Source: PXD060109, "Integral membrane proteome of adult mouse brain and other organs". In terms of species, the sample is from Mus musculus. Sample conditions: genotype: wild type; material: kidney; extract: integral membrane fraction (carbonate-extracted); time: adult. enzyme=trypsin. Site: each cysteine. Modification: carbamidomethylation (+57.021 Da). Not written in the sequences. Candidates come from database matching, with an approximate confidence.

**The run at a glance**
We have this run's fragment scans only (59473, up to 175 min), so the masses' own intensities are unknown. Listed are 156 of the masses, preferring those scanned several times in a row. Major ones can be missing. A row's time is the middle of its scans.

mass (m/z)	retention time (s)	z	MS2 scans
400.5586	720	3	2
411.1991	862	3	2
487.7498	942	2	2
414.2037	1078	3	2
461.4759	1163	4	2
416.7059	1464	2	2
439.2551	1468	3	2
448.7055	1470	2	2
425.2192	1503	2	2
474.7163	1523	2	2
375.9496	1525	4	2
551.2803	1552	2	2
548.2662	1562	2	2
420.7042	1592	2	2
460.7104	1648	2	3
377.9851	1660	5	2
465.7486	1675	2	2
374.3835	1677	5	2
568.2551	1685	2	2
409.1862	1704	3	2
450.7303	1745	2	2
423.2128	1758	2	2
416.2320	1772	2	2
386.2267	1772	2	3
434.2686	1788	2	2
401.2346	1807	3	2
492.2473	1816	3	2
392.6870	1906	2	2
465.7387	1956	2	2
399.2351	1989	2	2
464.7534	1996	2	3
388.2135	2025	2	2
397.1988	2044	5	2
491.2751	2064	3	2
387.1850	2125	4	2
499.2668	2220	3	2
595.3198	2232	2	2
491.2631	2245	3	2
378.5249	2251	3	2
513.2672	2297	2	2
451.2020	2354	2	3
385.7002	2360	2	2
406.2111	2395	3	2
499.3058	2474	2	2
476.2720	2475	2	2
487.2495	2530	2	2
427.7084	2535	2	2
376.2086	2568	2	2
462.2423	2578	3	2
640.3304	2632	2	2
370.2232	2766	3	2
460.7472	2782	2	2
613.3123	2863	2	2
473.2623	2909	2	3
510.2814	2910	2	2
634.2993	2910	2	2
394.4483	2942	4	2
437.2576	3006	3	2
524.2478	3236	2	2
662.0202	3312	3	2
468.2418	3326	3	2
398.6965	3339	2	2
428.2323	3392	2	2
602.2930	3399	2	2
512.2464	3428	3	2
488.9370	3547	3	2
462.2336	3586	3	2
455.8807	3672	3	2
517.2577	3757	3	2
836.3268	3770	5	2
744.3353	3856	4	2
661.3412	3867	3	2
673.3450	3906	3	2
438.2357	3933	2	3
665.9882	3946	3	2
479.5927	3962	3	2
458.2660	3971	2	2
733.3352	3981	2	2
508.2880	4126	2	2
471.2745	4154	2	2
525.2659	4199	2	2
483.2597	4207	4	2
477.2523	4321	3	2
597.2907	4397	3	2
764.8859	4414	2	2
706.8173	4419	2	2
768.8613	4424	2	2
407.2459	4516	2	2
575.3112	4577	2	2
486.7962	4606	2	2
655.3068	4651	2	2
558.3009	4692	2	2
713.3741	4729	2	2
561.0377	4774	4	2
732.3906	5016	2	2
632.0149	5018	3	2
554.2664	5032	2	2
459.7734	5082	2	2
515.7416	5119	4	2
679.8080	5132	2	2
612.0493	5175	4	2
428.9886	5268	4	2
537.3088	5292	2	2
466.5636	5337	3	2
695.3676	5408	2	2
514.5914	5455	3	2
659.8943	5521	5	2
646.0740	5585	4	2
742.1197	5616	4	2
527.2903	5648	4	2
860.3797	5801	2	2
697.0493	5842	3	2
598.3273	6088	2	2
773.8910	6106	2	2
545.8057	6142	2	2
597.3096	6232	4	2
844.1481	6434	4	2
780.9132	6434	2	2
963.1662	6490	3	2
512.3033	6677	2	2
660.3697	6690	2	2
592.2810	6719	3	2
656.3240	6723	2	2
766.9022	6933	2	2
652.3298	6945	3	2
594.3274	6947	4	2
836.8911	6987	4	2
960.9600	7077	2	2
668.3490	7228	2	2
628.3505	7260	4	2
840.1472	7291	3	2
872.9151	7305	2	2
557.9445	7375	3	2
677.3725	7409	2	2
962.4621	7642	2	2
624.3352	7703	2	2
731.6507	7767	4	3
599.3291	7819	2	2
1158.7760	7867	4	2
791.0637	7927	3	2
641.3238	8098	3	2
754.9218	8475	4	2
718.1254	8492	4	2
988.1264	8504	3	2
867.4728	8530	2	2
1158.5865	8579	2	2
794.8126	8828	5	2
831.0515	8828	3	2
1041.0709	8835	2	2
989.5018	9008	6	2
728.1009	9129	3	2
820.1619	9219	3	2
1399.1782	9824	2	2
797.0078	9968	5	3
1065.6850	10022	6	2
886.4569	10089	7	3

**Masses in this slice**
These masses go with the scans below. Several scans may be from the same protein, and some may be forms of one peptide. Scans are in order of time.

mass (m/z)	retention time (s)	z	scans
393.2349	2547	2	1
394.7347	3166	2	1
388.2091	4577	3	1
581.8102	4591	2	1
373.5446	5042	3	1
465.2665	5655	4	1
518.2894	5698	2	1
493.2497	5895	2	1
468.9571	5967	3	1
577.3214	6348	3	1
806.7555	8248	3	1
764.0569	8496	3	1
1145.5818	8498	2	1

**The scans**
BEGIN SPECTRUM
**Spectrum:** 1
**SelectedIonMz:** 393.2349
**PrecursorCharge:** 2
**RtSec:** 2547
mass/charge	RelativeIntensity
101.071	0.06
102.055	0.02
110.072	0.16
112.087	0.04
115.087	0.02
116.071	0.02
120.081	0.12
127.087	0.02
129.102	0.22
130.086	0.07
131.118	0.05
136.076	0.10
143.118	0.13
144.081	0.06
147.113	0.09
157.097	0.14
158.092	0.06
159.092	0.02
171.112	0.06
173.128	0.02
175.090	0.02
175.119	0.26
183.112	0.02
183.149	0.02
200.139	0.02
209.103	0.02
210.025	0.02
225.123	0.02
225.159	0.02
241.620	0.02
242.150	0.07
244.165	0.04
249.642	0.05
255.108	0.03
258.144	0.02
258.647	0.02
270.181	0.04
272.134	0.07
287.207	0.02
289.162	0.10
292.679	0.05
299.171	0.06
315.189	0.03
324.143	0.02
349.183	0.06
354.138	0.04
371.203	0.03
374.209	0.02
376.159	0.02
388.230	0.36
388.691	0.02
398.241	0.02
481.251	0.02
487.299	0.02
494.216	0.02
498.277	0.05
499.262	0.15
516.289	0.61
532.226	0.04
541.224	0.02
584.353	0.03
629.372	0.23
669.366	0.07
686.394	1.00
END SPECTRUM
Interpreted peaks:
| m/z | ion |
|---|---|
| 175.119 | y1 +R |
| 289.162 | y2 +N |
| 388.230 | y3 +V |
| 516.289 | y4 +Q |
| 258.647 | y4++ |
| 629.372 | y5 +L |
| 315.189 | y5++ |
| 686.394 | y6 +G |
| 157.097 | b2 +VG |
| 270.181 | b3 +L |
| 398.241 | b4 +Q |
| 158.092 | y1-NH3 |
| 272.134 | y2-NH3 |
| 371.203 | y3-NH3 |
| 498.277 | y4-H2O |
| 499.262 | y4-NH3 |
| 669.366 | y6-NH3 |
| 129.102 | a2 |
| 143.118 | internal GL-CO |
| 171.112 | internal GL |
| 242.150 | internal LQ |
| 299.171 | internal GLQ |
| 101.071 | Imm-Q |
| 112.087 | Imm-R-NH3 |
Candidate: VGLQVNR [secure, 99%]
Source protein: Mitochondrial 2-oxodicarboxylate carrier (Slc25a21, Q8BZ09)

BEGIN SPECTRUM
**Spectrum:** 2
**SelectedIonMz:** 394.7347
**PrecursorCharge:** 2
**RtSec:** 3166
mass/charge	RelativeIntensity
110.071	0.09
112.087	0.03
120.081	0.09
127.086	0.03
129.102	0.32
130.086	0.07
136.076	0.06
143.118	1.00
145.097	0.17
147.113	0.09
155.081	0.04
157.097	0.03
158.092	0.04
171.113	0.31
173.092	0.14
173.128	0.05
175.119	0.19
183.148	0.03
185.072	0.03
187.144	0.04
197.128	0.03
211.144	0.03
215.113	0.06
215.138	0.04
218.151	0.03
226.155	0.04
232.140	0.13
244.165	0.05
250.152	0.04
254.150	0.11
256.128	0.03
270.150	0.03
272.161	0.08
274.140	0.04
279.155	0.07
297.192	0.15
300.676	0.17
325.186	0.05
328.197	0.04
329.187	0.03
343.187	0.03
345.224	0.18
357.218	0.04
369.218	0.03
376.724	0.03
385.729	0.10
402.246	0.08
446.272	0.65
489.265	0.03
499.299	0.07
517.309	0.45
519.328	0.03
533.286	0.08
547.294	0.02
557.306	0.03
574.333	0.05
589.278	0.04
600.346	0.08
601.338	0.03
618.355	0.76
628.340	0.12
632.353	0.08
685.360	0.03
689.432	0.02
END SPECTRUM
Interpreted peaks:
| m/z | ion |
|---|---|
| 175.119 | y1 +R |
| 232.140 | y2 +G |
| 345.224 | y3 +L |
| 446.272 | y4 +T |
| 517.309 | y5 +A |
| 618.355 | y6 +T |
| 171.113 | b2 +GL |
| 272.161 | b3 +T |
| 158.092 | y1-NH3 |
| 215.113 | y2-NH3 |
| 328.197 | y3-NH3 |
| 499.299 | y5-H2O |
| 250.152 | y5-H2O++ |
| 600.346 | y6-H2O |
| 300.676 | y6-H2O++ |
| 357.218 | y7-H2O++ |
| 254.150 | b3-H2O |
| 325.186 | b4-H2O |
| 143.118 | a2 |
| 244.165 | a3 |
| 385.729 | prec-H2O++ |
| 145.097 | internal TA-CO |
| 155.081 | internal TA-H2O |
| 173.092 | internal TA |
| 187.144 | internal LT-CO |
| 197.128 | internal LT-H2O |
| 215.138 | internal LT |
| 256.128 | internal TAT-H2O |
| 274.140 | internal TAT |
| 112.087 | Imm-R-NH3 |
Candidate: GLTATLGR [secure, 99%]
Source protein: Mitochondrial 2-oxodicarboxylate carrier (Slc25a21, Q8BZ09)

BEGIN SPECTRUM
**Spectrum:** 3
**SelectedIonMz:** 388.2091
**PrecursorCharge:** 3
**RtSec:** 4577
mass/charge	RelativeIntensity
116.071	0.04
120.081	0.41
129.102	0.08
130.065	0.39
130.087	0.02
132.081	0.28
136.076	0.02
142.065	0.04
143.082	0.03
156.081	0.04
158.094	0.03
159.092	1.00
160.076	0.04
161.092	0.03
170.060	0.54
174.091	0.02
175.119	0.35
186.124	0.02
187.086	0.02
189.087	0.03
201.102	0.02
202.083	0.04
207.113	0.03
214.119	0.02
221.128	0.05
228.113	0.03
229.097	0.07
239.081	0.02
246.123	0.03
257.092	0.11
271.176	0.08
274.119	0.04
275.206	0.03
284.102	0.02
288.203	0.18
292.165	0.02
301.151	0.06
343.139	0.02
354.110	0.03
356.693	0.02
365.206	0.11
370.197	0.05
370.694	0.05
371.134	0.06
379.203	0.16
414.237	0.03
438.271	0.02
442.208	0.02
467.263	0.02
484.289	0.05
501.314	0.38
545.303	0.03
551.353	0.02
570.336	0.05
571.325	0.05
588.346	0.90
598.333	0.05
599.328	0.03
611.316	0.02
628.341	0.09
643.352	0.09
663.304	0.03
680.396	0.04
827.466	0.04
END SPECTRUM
Interpreted peaks:
| m/z | ion |
|---|---|
| 275.206 | y2 +KK |
| 438.271 | y3 +Y |
| 551.353 | y4 +L |
| 680.396 | y5 +E |
| 827.466 | y6 +F |
| 414.237 | y6++ |
| 129.102 | y1-H2O |
| 130.087 | y1-NH3 |
| 207.113 | a2 |
| 120.081 | Imm-F |
| 136.076 | Imm-Y |
Candidate: FSTFELYKK [probable, 90%]
Source protein: Mitochondrial 2-oxodicarboxylate carrier (Slc25a21, Q8BZ09)

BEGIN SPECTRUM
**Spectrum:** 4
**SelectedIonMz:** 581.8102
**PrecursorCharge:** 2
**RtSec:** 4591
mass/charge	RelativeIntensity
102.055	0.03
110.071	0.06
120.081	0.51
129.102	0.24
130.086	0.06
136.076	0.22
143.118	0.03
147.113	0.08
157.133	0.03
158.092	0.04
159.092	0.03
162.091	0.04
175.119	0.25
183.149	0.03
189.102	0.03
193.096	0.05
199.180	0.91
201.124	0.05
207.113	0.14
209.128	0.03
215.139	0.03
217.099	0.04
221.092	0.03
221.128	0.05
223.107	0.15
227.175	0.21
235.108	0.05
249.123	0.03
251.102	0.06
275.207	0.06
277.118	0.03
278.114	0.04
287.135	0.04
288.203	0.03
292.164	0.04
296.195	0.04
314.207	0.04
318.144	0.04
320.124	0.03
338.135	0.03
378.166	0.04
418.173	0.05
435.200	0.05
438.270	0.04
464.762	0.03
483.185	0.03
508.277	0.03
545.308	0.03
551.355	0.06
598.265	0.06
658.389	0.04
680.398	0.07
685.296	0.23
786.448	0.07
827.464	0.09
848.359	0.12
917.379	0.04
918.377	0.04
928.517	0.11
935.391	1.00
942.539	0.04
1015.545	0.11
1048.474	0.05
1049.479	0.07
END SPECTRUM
The same neutral mass as scan 3, in a different charge state and at about the same time. The peaks in common include that scan's y2, y3, y4, y5 and y6.
Interpreted peaks:
| m/z | ion |
|---|---|
| 147.113 | y1 +K |
| 275.207 | y2 +K |
| 438.270 | y3 +Y |
| 551.355 | y4 +L |
| 680.398 | y5 +E |
| 827.464 | y6 +F |
| 928.517 | y7 +T |
| 464.762 | y7++ |
| 1015.545 | y8 +S |
| 508.277 | y8++ |
| 235.108 | b2 +FS |
| 129.102 | y1-H2O |
| 130.086 | y1-NH3 |
| 217.099 | b2-H2O |
| 318.144 | b3-H2O |
| 207.113 | a2 |
| 378.166 | internal TFE |
| 102.055 | Imm-E |
| 120.081 | Imm-F |
| 136.076 | Imm-Y |
Candidate: FSTFELYKK [secure, 99%]
Source protein: Mitochondrial 2-oxodicarboxylate carrier (Slc25a21, Q8BZ09)
Likely also present: LISYSYMER, 2+, precursor 581.28. Ions: y1 175.119, b2 227.175, b3 314.207, y3 435.200, y4 598.265, y5 685.296, y6 848.359, y7 935.391, y8 1048.474

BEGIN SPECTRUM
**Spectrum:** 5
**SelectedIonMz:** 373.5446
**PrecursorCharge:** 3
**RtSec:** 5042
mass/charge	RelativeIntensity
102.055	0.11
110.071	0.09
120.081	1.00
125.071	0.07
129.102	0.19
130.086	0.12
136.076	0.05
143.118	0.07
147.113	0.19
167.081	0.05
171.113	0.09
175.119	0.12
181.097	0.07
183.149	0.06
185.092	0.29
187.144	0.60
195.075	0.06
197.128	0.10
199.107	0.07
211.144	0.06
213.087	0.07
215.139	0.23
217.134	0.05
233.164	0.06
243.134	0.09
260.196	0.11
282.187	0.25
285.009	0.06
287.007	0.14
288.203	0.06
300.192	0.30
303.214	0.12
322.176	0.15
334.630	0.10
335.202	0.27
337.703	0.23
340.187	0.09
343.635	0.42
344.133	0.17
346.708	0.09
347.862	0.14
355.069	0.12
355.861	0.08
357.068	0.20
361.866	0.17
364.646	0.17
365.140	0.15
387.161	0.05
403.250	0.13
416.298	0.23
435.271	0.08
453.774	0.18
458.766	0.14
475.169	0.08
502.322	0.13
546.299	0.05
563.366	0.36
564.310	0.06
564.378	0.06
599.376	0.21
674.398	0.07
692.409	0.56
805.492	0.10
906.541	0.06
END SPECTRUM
Interpreted peaks:
| m/z | ion |
|---|---|
| 147.113 | y1 +K |
| 303.214 | y2 +R |
| 416.298 | y3 +L |
| 563.366 | y4 +F |
| 282.187 | y4++ |
| 692.409 | y5 +E |
| 346.708 | y5++ |
| 805.492 | y6 +L |
| 403.250 | y6++ |
| 906.541 | y7 +T |
| 453.774 | y7++ |
| 335.202 | y8+++ +P |
| 213.087 | b2 +DP |
| 129.102 | y1-H2O |
| 130.086 | y1-NH3 |
| 674.398 | y5-H2O |
| 337.703 | y5-H2O++ |
| 195.075 | b2-H2O |
| 185.092 | a2 |
| 171.113 | internal PT-CO |
| 181.097 | internal PT-H2O |
| 187.144 | internal TL-CO |
| 197.128 | internal TL-H2O |
| 199.107 | internal PT |
| 215.139 | internal TL |
| 243.134 | internal LE |
| 102.055 | Imm-E |
| 120.081 | Imm-F |
Candidate: DPTLEFLRK [secure, 99%]
Source protein: Mitochondrial 2-oxodicarboxylate carrier (Slc25a21, Q8BZ09)

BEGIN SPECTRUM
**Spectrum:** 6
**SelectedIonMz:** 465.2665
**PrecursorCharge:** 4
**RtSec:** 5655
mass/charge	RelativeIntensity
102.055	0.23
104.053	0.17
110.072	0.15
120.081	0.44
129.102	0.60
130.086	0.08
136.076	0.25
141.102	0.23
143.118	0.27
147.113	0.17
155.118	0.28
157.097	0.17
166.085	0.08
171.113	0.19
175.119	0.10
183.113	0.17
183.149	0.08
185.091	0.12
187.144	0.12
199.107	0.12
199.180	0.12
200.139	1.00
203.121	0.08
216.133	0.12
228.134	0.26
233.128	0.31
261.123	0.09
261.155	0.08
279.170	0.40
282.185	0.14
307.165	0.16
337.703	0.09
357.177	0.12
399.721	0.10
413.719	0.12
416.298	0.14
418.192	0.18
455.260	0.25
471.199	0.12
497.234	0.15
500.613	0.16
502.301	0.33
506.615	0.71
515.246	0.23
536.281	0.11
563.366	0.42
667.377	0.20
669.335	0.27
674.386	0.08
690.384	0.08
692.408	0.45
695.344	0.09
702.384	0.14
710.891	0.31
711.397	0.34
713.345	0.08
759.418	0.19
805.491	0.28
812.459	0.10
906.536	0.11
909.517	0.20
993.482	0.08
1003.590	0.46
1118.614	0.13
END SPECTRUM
Relative to scan 5, the neutral mass is about 739.42 Da heavier. The peaks in common include scan 5's y1, y3, y4, y4++, y5, y6 and y7.
Interpreted peaks:
| m/z | ion |
|---|---|
| 147.113 | y1 +K |
| 416.298 | y3 +LR |
| 563.366 | y4 +F |
| 282.185 | y4++ |
| 692.408 | y5 +E |
| 805.491 | y6 +L |
| 906.536 | y7 +T |
| 1003.590 | y8 +P |
| 502.301 | y8++ |
| 1118.614 | y9 +D |
| 667.377 | y11++ +SK |
| 710.891 | y12++ +S |
| 759.418 | y13++ +P |
| 506.615 | y13+++ |
| 228.134 | b2 +NI |
| 129.102 | y1-H2O |
| 130.086 | y1-NH3 |
| 337.703 | y5-H2O++ |
| 702.384 | y12-NH3++ |
| 200.139 | a2 |
| 157.097 | internal PS-CO |
| 171.113 | internal PT-CO |
| 185.091 | internal PS |
| 199.107 | internal PT |
| 216.133 | internal SK |
| 418.192 | internal SSKD |
| 515.246 | internal PSSKD |
| 102.055 | Imm-E |
| 120.081 | Imm-F |
| 711.397 | y12++ iso1 |
Candidate: NIIPSSKDPTLEFLRK [secure, 99%]
Source protein: Mitochondrial 2-oxodicarboxylate carrier (Slc25a21, Q8BZ09)

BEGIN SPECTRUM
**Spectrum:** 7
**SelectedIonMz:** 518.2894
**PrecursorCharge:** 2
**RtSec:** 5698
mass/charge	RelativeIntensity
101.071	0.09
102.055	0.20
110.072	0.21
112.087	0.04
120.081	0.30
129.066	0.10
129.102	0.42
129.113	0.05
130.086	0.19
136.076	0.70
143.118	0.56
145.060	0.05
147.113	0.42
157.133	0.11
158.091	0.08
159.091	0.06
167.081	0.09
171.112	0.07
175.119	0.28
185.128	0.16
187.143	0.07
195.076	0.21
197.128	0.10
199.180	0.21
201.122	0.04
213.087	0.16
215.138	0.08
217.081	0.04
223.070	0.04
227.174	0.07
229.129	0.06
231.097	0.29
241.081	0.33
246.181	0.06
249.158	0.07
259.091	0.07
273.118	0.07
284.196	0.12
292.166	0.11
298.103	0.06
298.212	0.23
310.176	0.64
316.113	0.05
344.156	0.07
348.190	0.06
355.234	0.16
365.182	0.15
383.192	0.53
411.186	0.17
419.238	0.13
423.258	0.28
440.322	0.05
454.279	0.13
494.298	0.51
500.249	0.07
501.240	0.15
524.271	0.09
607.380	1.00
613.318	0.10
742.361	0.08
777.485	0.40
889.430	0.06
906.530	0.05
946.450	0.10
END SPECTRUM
Interpreted peaks:
| m/z | ion |
|---|---|
| 147.113 | y1 +K |
| 310.176 | y2 +Y |
| 423.258 | y3 +L |
| 494.298 | y4 +A |
| 607.380 | y5 +L |
| 777.485 | y7 +GI |
| 906.530 | y8 +E |
| 259.091 | b2 +EE |
| 316.113 | b3 +G |
| 613.318 | b6 +ILA |
| 129.102 | y1-H2O |
| 130.086 | y1-NH3 |
| 292.166 | y2-H2O |
| 241.081 | b2-H2O |
| 298.103 | b3-H2O |
| 411.186 | b4-H2O |
| 524.271 | b5-H2O |
| 102.055 | a1 |
| 231.097 | a2 |
| 143.118 | internal GI-CO |
| 157.133 | internal LA-CO |
| 171.112 | internal GI |
| 185.128 | internal LA |
| 199.180 | internal IL-CO |
| 227.174 | internal IL |
| 284.196 | internal GIL |
| 298.212 | internal ILA |
| 348.190 | internal ALY |
| 355.234 | internal GILA |
| 136.076 | Imm-Y |
Candidate: EEGILALYK [secure, 99%]
Source protein: Mitochondrial 2-oxodicarboxylate carrier (Slc25a21, Q8BZ09)

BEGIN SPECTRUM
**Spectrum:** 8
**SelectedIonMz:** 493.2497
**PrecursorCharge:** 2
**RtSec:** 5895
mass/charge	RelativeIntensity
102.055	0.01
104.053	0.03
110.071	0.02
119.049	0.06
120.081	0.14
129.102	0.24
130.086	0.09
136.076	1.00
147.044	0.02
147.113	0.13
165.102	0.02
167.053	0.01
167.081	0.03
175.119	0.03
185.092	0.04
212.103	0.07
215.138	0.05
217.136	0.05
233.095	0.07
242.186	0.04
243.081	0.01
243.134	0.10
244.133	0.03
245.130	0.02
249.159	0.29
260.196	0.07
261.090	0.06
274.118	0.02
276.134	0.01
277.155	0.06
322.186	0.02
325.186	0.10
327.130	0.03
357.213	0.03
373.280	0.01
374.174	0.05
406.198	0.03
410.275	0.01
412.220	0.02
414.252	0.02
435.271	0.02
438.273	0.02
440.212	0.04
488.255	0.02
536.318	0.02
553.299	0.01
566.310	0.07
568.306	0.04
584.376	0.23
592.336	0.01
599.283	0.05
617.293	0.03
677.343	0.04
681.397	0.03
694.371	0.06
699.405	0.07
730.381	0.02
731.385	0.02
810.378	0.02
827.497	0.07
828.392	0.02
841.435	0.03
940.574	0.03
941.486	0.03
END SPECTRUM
Interpreted peaks:
| m/z | ion |
|---|---|
| 175.119 | y1 +R |
| 322.186 | y2 +F |
| 435.271 | y3 +I |
| 566.310 | y4 +M |
| 694.371 | y5 +Q |
| 841.435 | y6 +F |
| 677.343 | y5-NH3 |
| 274.118 | b3-H2O |
| 104.053 | Imm-M |
| 120.081 | Imm-F |
Candidate: GSFQMIFR [probable, 90%]
Source protein: Mitochondrial 2-oxodicarboxylate carrier (Slc25a21, Q8BZ09)
Likely also present: YLEMLKDPNIIK, 3+, precursor 492.94. Ions: y1 147.113, y2 260.196, b2 277.155, y3 373.280, b3 406.198, y5 584.376, y6 699.405, y7 827.497

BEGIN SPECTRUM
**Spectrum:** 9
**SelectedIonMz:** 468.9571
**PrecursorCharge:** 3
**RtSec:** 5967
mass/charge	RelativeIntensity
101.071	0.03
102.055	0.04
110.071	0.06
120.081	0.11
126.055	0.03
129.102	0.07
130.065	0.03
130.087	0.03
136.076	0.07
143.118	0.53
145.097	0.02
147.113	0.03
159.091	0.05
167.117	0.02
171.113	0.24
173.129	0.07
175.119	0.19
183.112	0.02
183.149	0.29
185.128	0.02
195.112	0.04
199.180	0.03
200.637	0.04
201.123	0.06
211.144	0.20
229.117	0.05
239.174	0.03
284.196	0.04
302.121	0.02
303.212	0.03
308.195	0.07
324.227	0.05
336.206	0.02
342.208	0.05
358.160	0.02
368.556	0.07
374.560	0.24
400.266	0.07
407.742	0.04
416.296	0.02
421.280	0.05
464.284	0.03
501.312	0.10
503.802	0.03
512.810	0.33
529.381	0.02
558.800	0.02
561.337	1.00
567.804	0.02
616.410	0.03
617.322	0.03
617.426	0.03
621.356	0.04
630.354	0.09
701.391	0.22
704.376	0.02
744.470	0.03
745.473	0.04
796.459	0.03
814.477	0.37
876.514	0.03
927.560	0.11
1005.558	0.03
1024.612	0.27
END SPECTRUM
Interpreted peaks:
| m/z | ion |
|---|---|
| 175.119 | y1 +R |
| 303.212 | y2 +K |
| 400.266 | y3 +P |
| 200.637 | y3++ |
| 501.312 | y4 +T |
| 630.354 | y5 +E |
| 701.391 | y6 +A |
| 814.477 | y7 +L |
| 407.742 | y7++ |
| 927.560 | y8 +I |
| 464.284 | y8++ |
| 1024.612 | y9 +P |
| 512.810 | y9++ |
| 561.337 | y10++ +P |
| 374.560 | y10+++ |
| 171.113 | b2 +GI |
| 284.196 | b3 +I |
| 796.459 | y7-H2O |
| 503.802 | y9-H2O++ |
| 143.118 | a2 |
| 167.117 | internal PP-CO |
| 183.149 | internal IP-CO |
| 185.128 | internal LA |
| 195.112 | internal PP |
| 211.144 | internal IP |
| 308.195 | internal IPP |
| 324.227 | internal IIP |
| 421.280 | internal IIPP |
| 621.356 | internal PPILAE |
| 102.055 | Imm-E |
Candidate: GIIPPILAETPKR [secure, 99%]
Source protein: Mitochondrial 2-oxodicarboxylate carrier (Slc25a21, Q8BZ09)
Likely also present: AVVEEMQSLLKR, 3+, precursor 468.26. Ions: y3 416.296, y4 529.381, y5 616.410, y6 744.470

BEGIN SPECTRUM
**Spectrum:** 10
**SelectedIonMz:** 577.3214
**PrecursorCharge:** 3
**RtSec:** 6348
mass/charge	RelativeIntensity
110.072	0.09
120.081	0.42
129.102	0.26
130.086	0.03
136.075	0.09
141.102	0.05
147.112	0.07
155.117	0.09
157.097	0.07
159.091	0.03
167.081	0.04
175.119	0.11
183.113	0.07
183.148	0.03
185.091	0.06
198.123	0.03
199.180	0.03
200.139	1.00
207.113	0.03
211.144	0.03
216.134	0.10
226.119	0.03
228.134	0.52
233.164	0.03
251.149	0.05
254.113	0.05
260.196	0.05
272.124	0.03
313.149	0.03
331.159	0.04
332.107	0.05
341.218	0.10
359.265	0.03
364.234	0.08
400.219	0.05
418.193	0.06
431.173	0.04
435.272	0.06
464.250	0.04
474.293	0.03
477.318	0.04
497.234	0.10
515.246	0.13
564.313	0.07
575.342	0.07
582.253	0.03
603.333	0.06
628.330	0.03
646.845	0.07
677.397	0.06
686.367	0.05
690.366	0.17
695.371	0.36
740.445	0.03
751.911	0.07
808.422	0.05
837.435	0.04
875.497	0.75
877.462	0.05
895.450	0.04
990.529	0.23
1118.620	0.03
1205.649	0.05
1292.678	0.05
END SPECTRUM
Relative to scan 6, this peptide measures about 128.09 Da lighter. Shared peaks include that scan's b2. Moved by the same mass: scan 6's y4 to 435.272 (y3 here), y5 to 564.313 (y4 here), y6 to 677.397 (y5 here), y8 to 875.497 (y7 here), y9 to 990.529 (y8 here).
Interpreted peaks:
| m/z | ion |
|---|---|
| 175.119 | y1 +R |
| 435.272 | y3 +FL |
| 564.313 | y4 +E |
| 677.397 | y5 +L |
| 875.497 | y7 +PT |
| 990.529 | y8 +D |
| 1118.620 | y9 +K |
| 1205.649 | y10 +S |
| 603.333 | y10++ |
| 1292.678 | y11 +S |
| 646.845 | y11++ |
| 695.371 | y12++ +P |
| 751.911 | y13++ +I |
| 228.134 | b2 +NI |
| 341.218 | b3 +I |
| 686.367 | y12-H2O++ |
| 200.139 | a2 |
| 157.097 | internal PS-CO |
| 167.081 | internal PS-H2O |
| 183.148 | internal IP-CO |
| 185.091 | internal PS |
| 198.123 | internal SK-H2O |
| 211.144 | internal IP |
| 216.134 | internal SK |
| 254.113 | internal PSS-H2O |
| 272.124 | internal PSS |
| 313.149 | internal SKD-H2O |
| 331.159 | internal SKD |
| 400.219 | internal PSSK |
| 418.193 | internal SSKD |
| 515.246 | internal PSSKD |
| 120.081 | Imm-F |
Candidate: NIIPSSKDPTLEFLR [secure, 99%]
Source protein: Mitochondrial 2-oxodicarboxylate carrier (Slc25a21, Q8BZ09)

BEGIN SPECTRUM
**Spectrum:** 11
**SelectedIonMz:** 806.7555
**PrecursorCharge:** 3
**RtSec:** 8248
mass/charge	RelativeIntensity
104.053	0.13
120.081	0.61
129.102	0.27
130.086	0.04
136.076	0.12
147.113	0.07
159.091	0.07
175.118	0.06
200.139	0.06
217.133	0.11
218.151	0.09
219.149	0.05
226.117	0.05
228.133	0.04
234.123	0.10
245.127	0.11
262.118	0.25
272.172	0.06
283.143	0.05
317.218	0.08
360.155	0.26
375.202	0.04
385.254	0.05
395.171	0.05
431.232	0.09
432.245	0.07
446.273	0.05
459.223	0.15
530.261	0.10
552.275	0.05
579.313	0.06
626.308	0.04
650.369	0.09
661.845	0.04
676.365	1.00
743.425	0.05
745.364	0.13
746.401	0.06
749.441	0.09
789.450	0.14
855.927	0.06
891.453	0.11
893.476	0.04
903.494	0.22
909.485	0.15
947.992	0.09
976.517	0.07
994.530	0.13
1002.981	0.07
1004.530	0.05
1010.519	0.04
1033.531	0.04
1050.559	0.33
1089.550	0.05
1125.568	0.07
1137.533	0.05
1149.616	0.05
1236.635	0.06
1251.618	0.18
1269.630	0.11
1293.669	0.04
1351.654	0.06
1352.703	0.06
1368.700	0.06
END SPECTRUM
Interpreted peaks:
| m/z | ion |
|---|---|
| 147.113 | y1 +K |
| 218.151 | y2 +A |
| 317.218 | y3 +V |
| 432.245 | y4 +D |
| 579.313 | y5 +F |
| 676.365 | y6 +P |
| 789.450 | y7 +I |
| 903.494 | y8 +N |
| 1050.559 | y9 +F |
| 1149.616 | y10 +V |
| 1293.669 | y12 +GS |
| 446.273 | b4 |
| 650.369 | b6 +GF |
| 749.441 | b7 +V |
| 893.476 | b9 +SG |
| 994.530 | b10 +T |
| 1125.568 | b11 +M |
| 1269.630 | b13 +GS |
| 1368.700 | b14 +V |
| 129.102 | y1-H2O |
| 130.086 | y1-NH3 |
| 200.139 | y2-H2O |
| 1033.531 | y9-NH3 |
| 976.517 | b10-H2O |
| 1251.618 | b13-H2O |
| 626.308 | b13-H2O++ |
| 1351.654 | b14-NH3 |
| 217.133 | internal PF-CO |
| 228.133 | internal NI |
| 234.123 | internal FN-CO |
| 245.127 | internal PF |
| 262.118 | internal FN |
| 360.155 | internal PFD |
| 375.202 | internal FNI |
| 459.223 | internal PFDV |
| 530.261 | internal PFDVA |
| 104.053 | Imm-M |
| 120.081 | Imm-F |
Candidate: KFGIGFVSGTMGSVFNIPFDVAK [secure, 99%]
Source protein: Mitochondrial 2-oxodicarboxylate carrier (Slc25a21, Q8BZ09)

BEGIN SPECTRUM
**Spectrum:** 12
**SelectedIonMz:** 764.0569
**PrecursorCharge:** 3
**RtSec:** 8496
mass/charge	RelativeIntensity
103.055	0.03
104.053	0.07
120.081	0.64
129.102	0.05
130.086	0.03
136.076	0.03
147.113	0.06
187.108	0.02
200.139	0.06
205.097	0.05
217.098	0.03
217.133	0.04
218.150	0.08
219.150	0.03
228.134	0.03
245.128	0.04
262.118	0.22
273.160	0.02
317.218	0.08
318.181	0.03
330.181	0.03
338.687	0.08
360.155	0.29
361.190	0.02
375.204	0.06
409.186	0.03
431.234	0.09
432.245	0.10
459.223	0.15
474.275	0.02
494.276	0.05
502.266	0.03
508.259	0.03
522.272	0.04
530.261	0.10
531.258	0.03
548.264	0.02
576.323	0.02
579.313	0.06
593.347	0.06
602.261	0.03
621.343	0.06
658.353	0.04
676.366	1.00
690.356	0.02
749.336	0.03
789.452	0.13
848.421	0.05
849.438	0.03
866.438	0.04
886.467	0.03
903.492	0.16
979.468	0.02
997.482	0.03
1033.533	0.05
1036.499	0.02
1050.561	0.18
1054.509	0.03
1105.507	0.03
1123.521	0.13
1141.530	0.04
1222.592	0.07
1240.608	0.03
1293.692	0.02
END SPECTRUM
Compared with scan 11, the neutral mass is about 128.10 Da lighter. The peaks in common include that scan's y3, y4, y5, y6, y7, y8, y9 and y12. Moved by the same mass: that scan's b4 to 318.181 (b3 here), b6 to 522.272 (b5 here), b7 to 621.343 (b6 here), b10 to 866.438 (b9 here), b11 to 997.482 (b10 here).
Interpreted peaks:
| m/z | ion |
|---|---|
| 147.113 | y1 +K |
| 218.150 | y2 +A |
| 317.218 | y3 +V |
| 432.245 | y4 +D |
| 579.313 | y5 +F |
| 676.366 | y6 +P |
| 338.687 | y6++ |
| 789.452 | y7 +I |
| 903.492 | y8 +N |
| 1050.561 | y9 +F |
| 1293.692 | y12 +GSV |
| 205.097 | b2 +FG |
| 318.181 | b3 +I |
| 375.204 | b4 +G |
| 522.272 | b5 +F |
| 621.343 | b6 +V |
| 866.438 | b9 +SGT |
| 997.482 | b10 +M |
| 1054.509 | b11 +G |
| 1141.530 | b12 +S |
| 1240.608 | b13 +V |
| 129.102 | y1-H2O |
| 130.086 | y1-NH3 |
| 200.139 | y2-H2O |
| 658.353 | y6-H2O |
| 886.467 | y8-NH3 |
| 1033.533 | y9-NH3 |
| 690.356 | b7-H2O |
| 979.468 | b10-H2O |
| 1036.499 | b11-H2O |
| 1123.521 | b12-H2O |
| 1222.592 | b13-H2O |
| 494.276 | a5 |
| 593.347 | a6 |
| 187.108 | internal VS |
| 217.133 | internal PF-CO |
| 228.134 | internal NI |
| 245.128 | internal PF |
| 262.118 | internal FN |
| 360.155 | internal PFD |
| 361.190 | internal VFN |
| 459.223 | internal PFDV |
| 474.275 | internal VFNI |
| 530.261 | internal PFDVA |
| 104.053 | Imm-M |
| 120.081 | Imm-F |
Candidate: FGIGFVSGTMGSVFNIPFDVAK [secure, 99%]
Source protein: Mitochondrial 2-oxodicarboxylate carrier (Slc25a21, Q8BZ09)

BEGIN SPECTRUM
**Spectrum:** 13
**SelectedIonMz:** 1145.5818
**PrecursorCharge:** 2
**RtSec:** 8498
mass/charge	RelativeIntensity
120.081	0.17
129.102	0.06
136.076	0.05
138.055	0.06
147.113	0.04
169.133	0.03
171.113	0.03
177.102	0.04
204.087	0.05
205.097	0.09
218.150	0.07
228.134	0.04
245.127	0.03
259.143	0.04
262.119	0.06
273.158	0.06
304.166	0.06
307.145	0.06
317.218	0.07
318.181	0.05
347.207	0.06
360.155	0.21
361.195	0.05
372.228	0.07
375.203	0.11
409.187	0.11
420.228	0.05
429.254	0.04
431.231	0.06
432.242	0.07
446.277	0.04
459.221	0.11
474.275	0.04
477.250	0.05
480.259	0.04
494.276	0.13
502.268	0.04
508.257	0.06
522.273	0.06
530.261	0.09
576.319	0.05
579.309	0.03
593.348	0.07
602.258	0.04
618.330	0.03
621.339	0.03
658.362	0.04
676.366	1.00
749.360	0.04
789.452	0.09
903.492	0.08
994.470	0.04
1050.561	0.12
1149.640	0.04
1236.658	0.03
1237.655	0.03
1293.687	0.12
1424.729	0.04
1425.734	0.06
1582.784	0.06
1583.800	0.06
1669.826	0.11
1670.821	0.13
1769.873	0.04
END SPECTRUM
The same neutral mass as scan 12, in a different charge state and at about the same time. Shared peaks include that scan's y3, y4, y5, y6, y7, y8, y9 and y12.
Interpreted peaks:
| m/z | ion |
|---|---|
| 147.113 | y1 +K |
| 218.150 | y2 +A |
| 317.218 | y3 +V |
| 432.242 | y4 +D |
| 579.309 | y5 +F |
| 676.366 | y6 +P |
| 789.452 | y7 +I |
| 903.492 | y8 +N |
| 1050.561 | y9 +F |
| 1149.640 | y10 +V |
| 1236.658 | y11 +S |
| 1293.687 | y12 +G |
| 1424.729 | y13 +M |
| 1582.784 | y15 +GT |
| 1669.826 | y16 +S |
| 205.097 | b2 +FG |
| 318.181 | b3 +I |
| 375.203 | b4 +G |
| 522.273 | b5 +F |
| 621.339 | b6 +V |
| 129.102 | y1-H2O |
| 658.362 | y6-H2O |
| 177.102 | a2 |
| 347.207 | a4 |
| 494.276 | a5 |
| 593.348 | a6 |
| 171.113 | internal GI |
| 228.134 | internal NI |
| 245.127 | internal PF |
| 262.119 | internal FN |
| 304.166 | internal GFV |
| 360.155 | internal PFD |
| 459.221 | internal PFDV |
| 474.275 | internal VFNI |
| 530.261 | internal PFDVA |
| 120.081 | Imm-F |
| 1237.655 | y11 iso1 |
| 1425.734 | y13 iso1 |
| 1583.800 | y15 iso1 |
| 1670.821 | y16 iso1 |
Candidate: FGIGFVSGTMGSVFNIPFDVAK [secure, 99%]
Source protein: Mitochondrial 2-oxodicarboxylate carrier (Slc25a21, Q8BZ09)

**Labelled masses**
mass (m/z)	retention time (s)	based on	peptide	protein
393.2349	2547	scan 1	VGLQVNR	Slc25a21
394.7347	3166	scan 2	GLTATLGR	Slc25a21
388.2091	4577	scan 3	FSTFELYKK	Slc25a21
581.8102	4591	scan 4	FSTFELYKK	Slc25a21
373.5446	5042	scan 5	DPTLEFLRK	Slc25a21
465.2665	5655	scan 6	NIIPSSKDPTLEFLRK	Slc25a21
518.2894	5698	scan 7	EEGILALYK	Slc25a21
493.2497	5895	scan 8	GSFQMIFR	Slc25a21
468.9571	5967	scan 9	GIIPPILAETPKR	Slc25a21
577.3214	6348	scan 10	NIIPSSKDPTLEFLR	Slc25a21
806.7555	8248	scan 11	KFGIGFVSGTMGSVFNIPFDVAK	Slc25a21
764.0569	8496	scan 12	FGIGFVSGTMGSVFNIPFDVAK	Slc25a21
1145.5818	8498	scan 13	FGIGFVSGTMGSVFNIPFDVAK	Slc25a21

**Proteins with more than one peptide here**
- Scans 1, 2, 3, 4, 5, 6, 7, 8, 9, 10, 11, 12 and 13: 11 peptides of Mitochondrial 2-oxodicarboxylate carrier (Slc25a21, Q8BZ09). These scans cover residues 57-64, 74-86, 90-98, 134-140, 170-177, 194-231 and 259-267 of its 298 residues.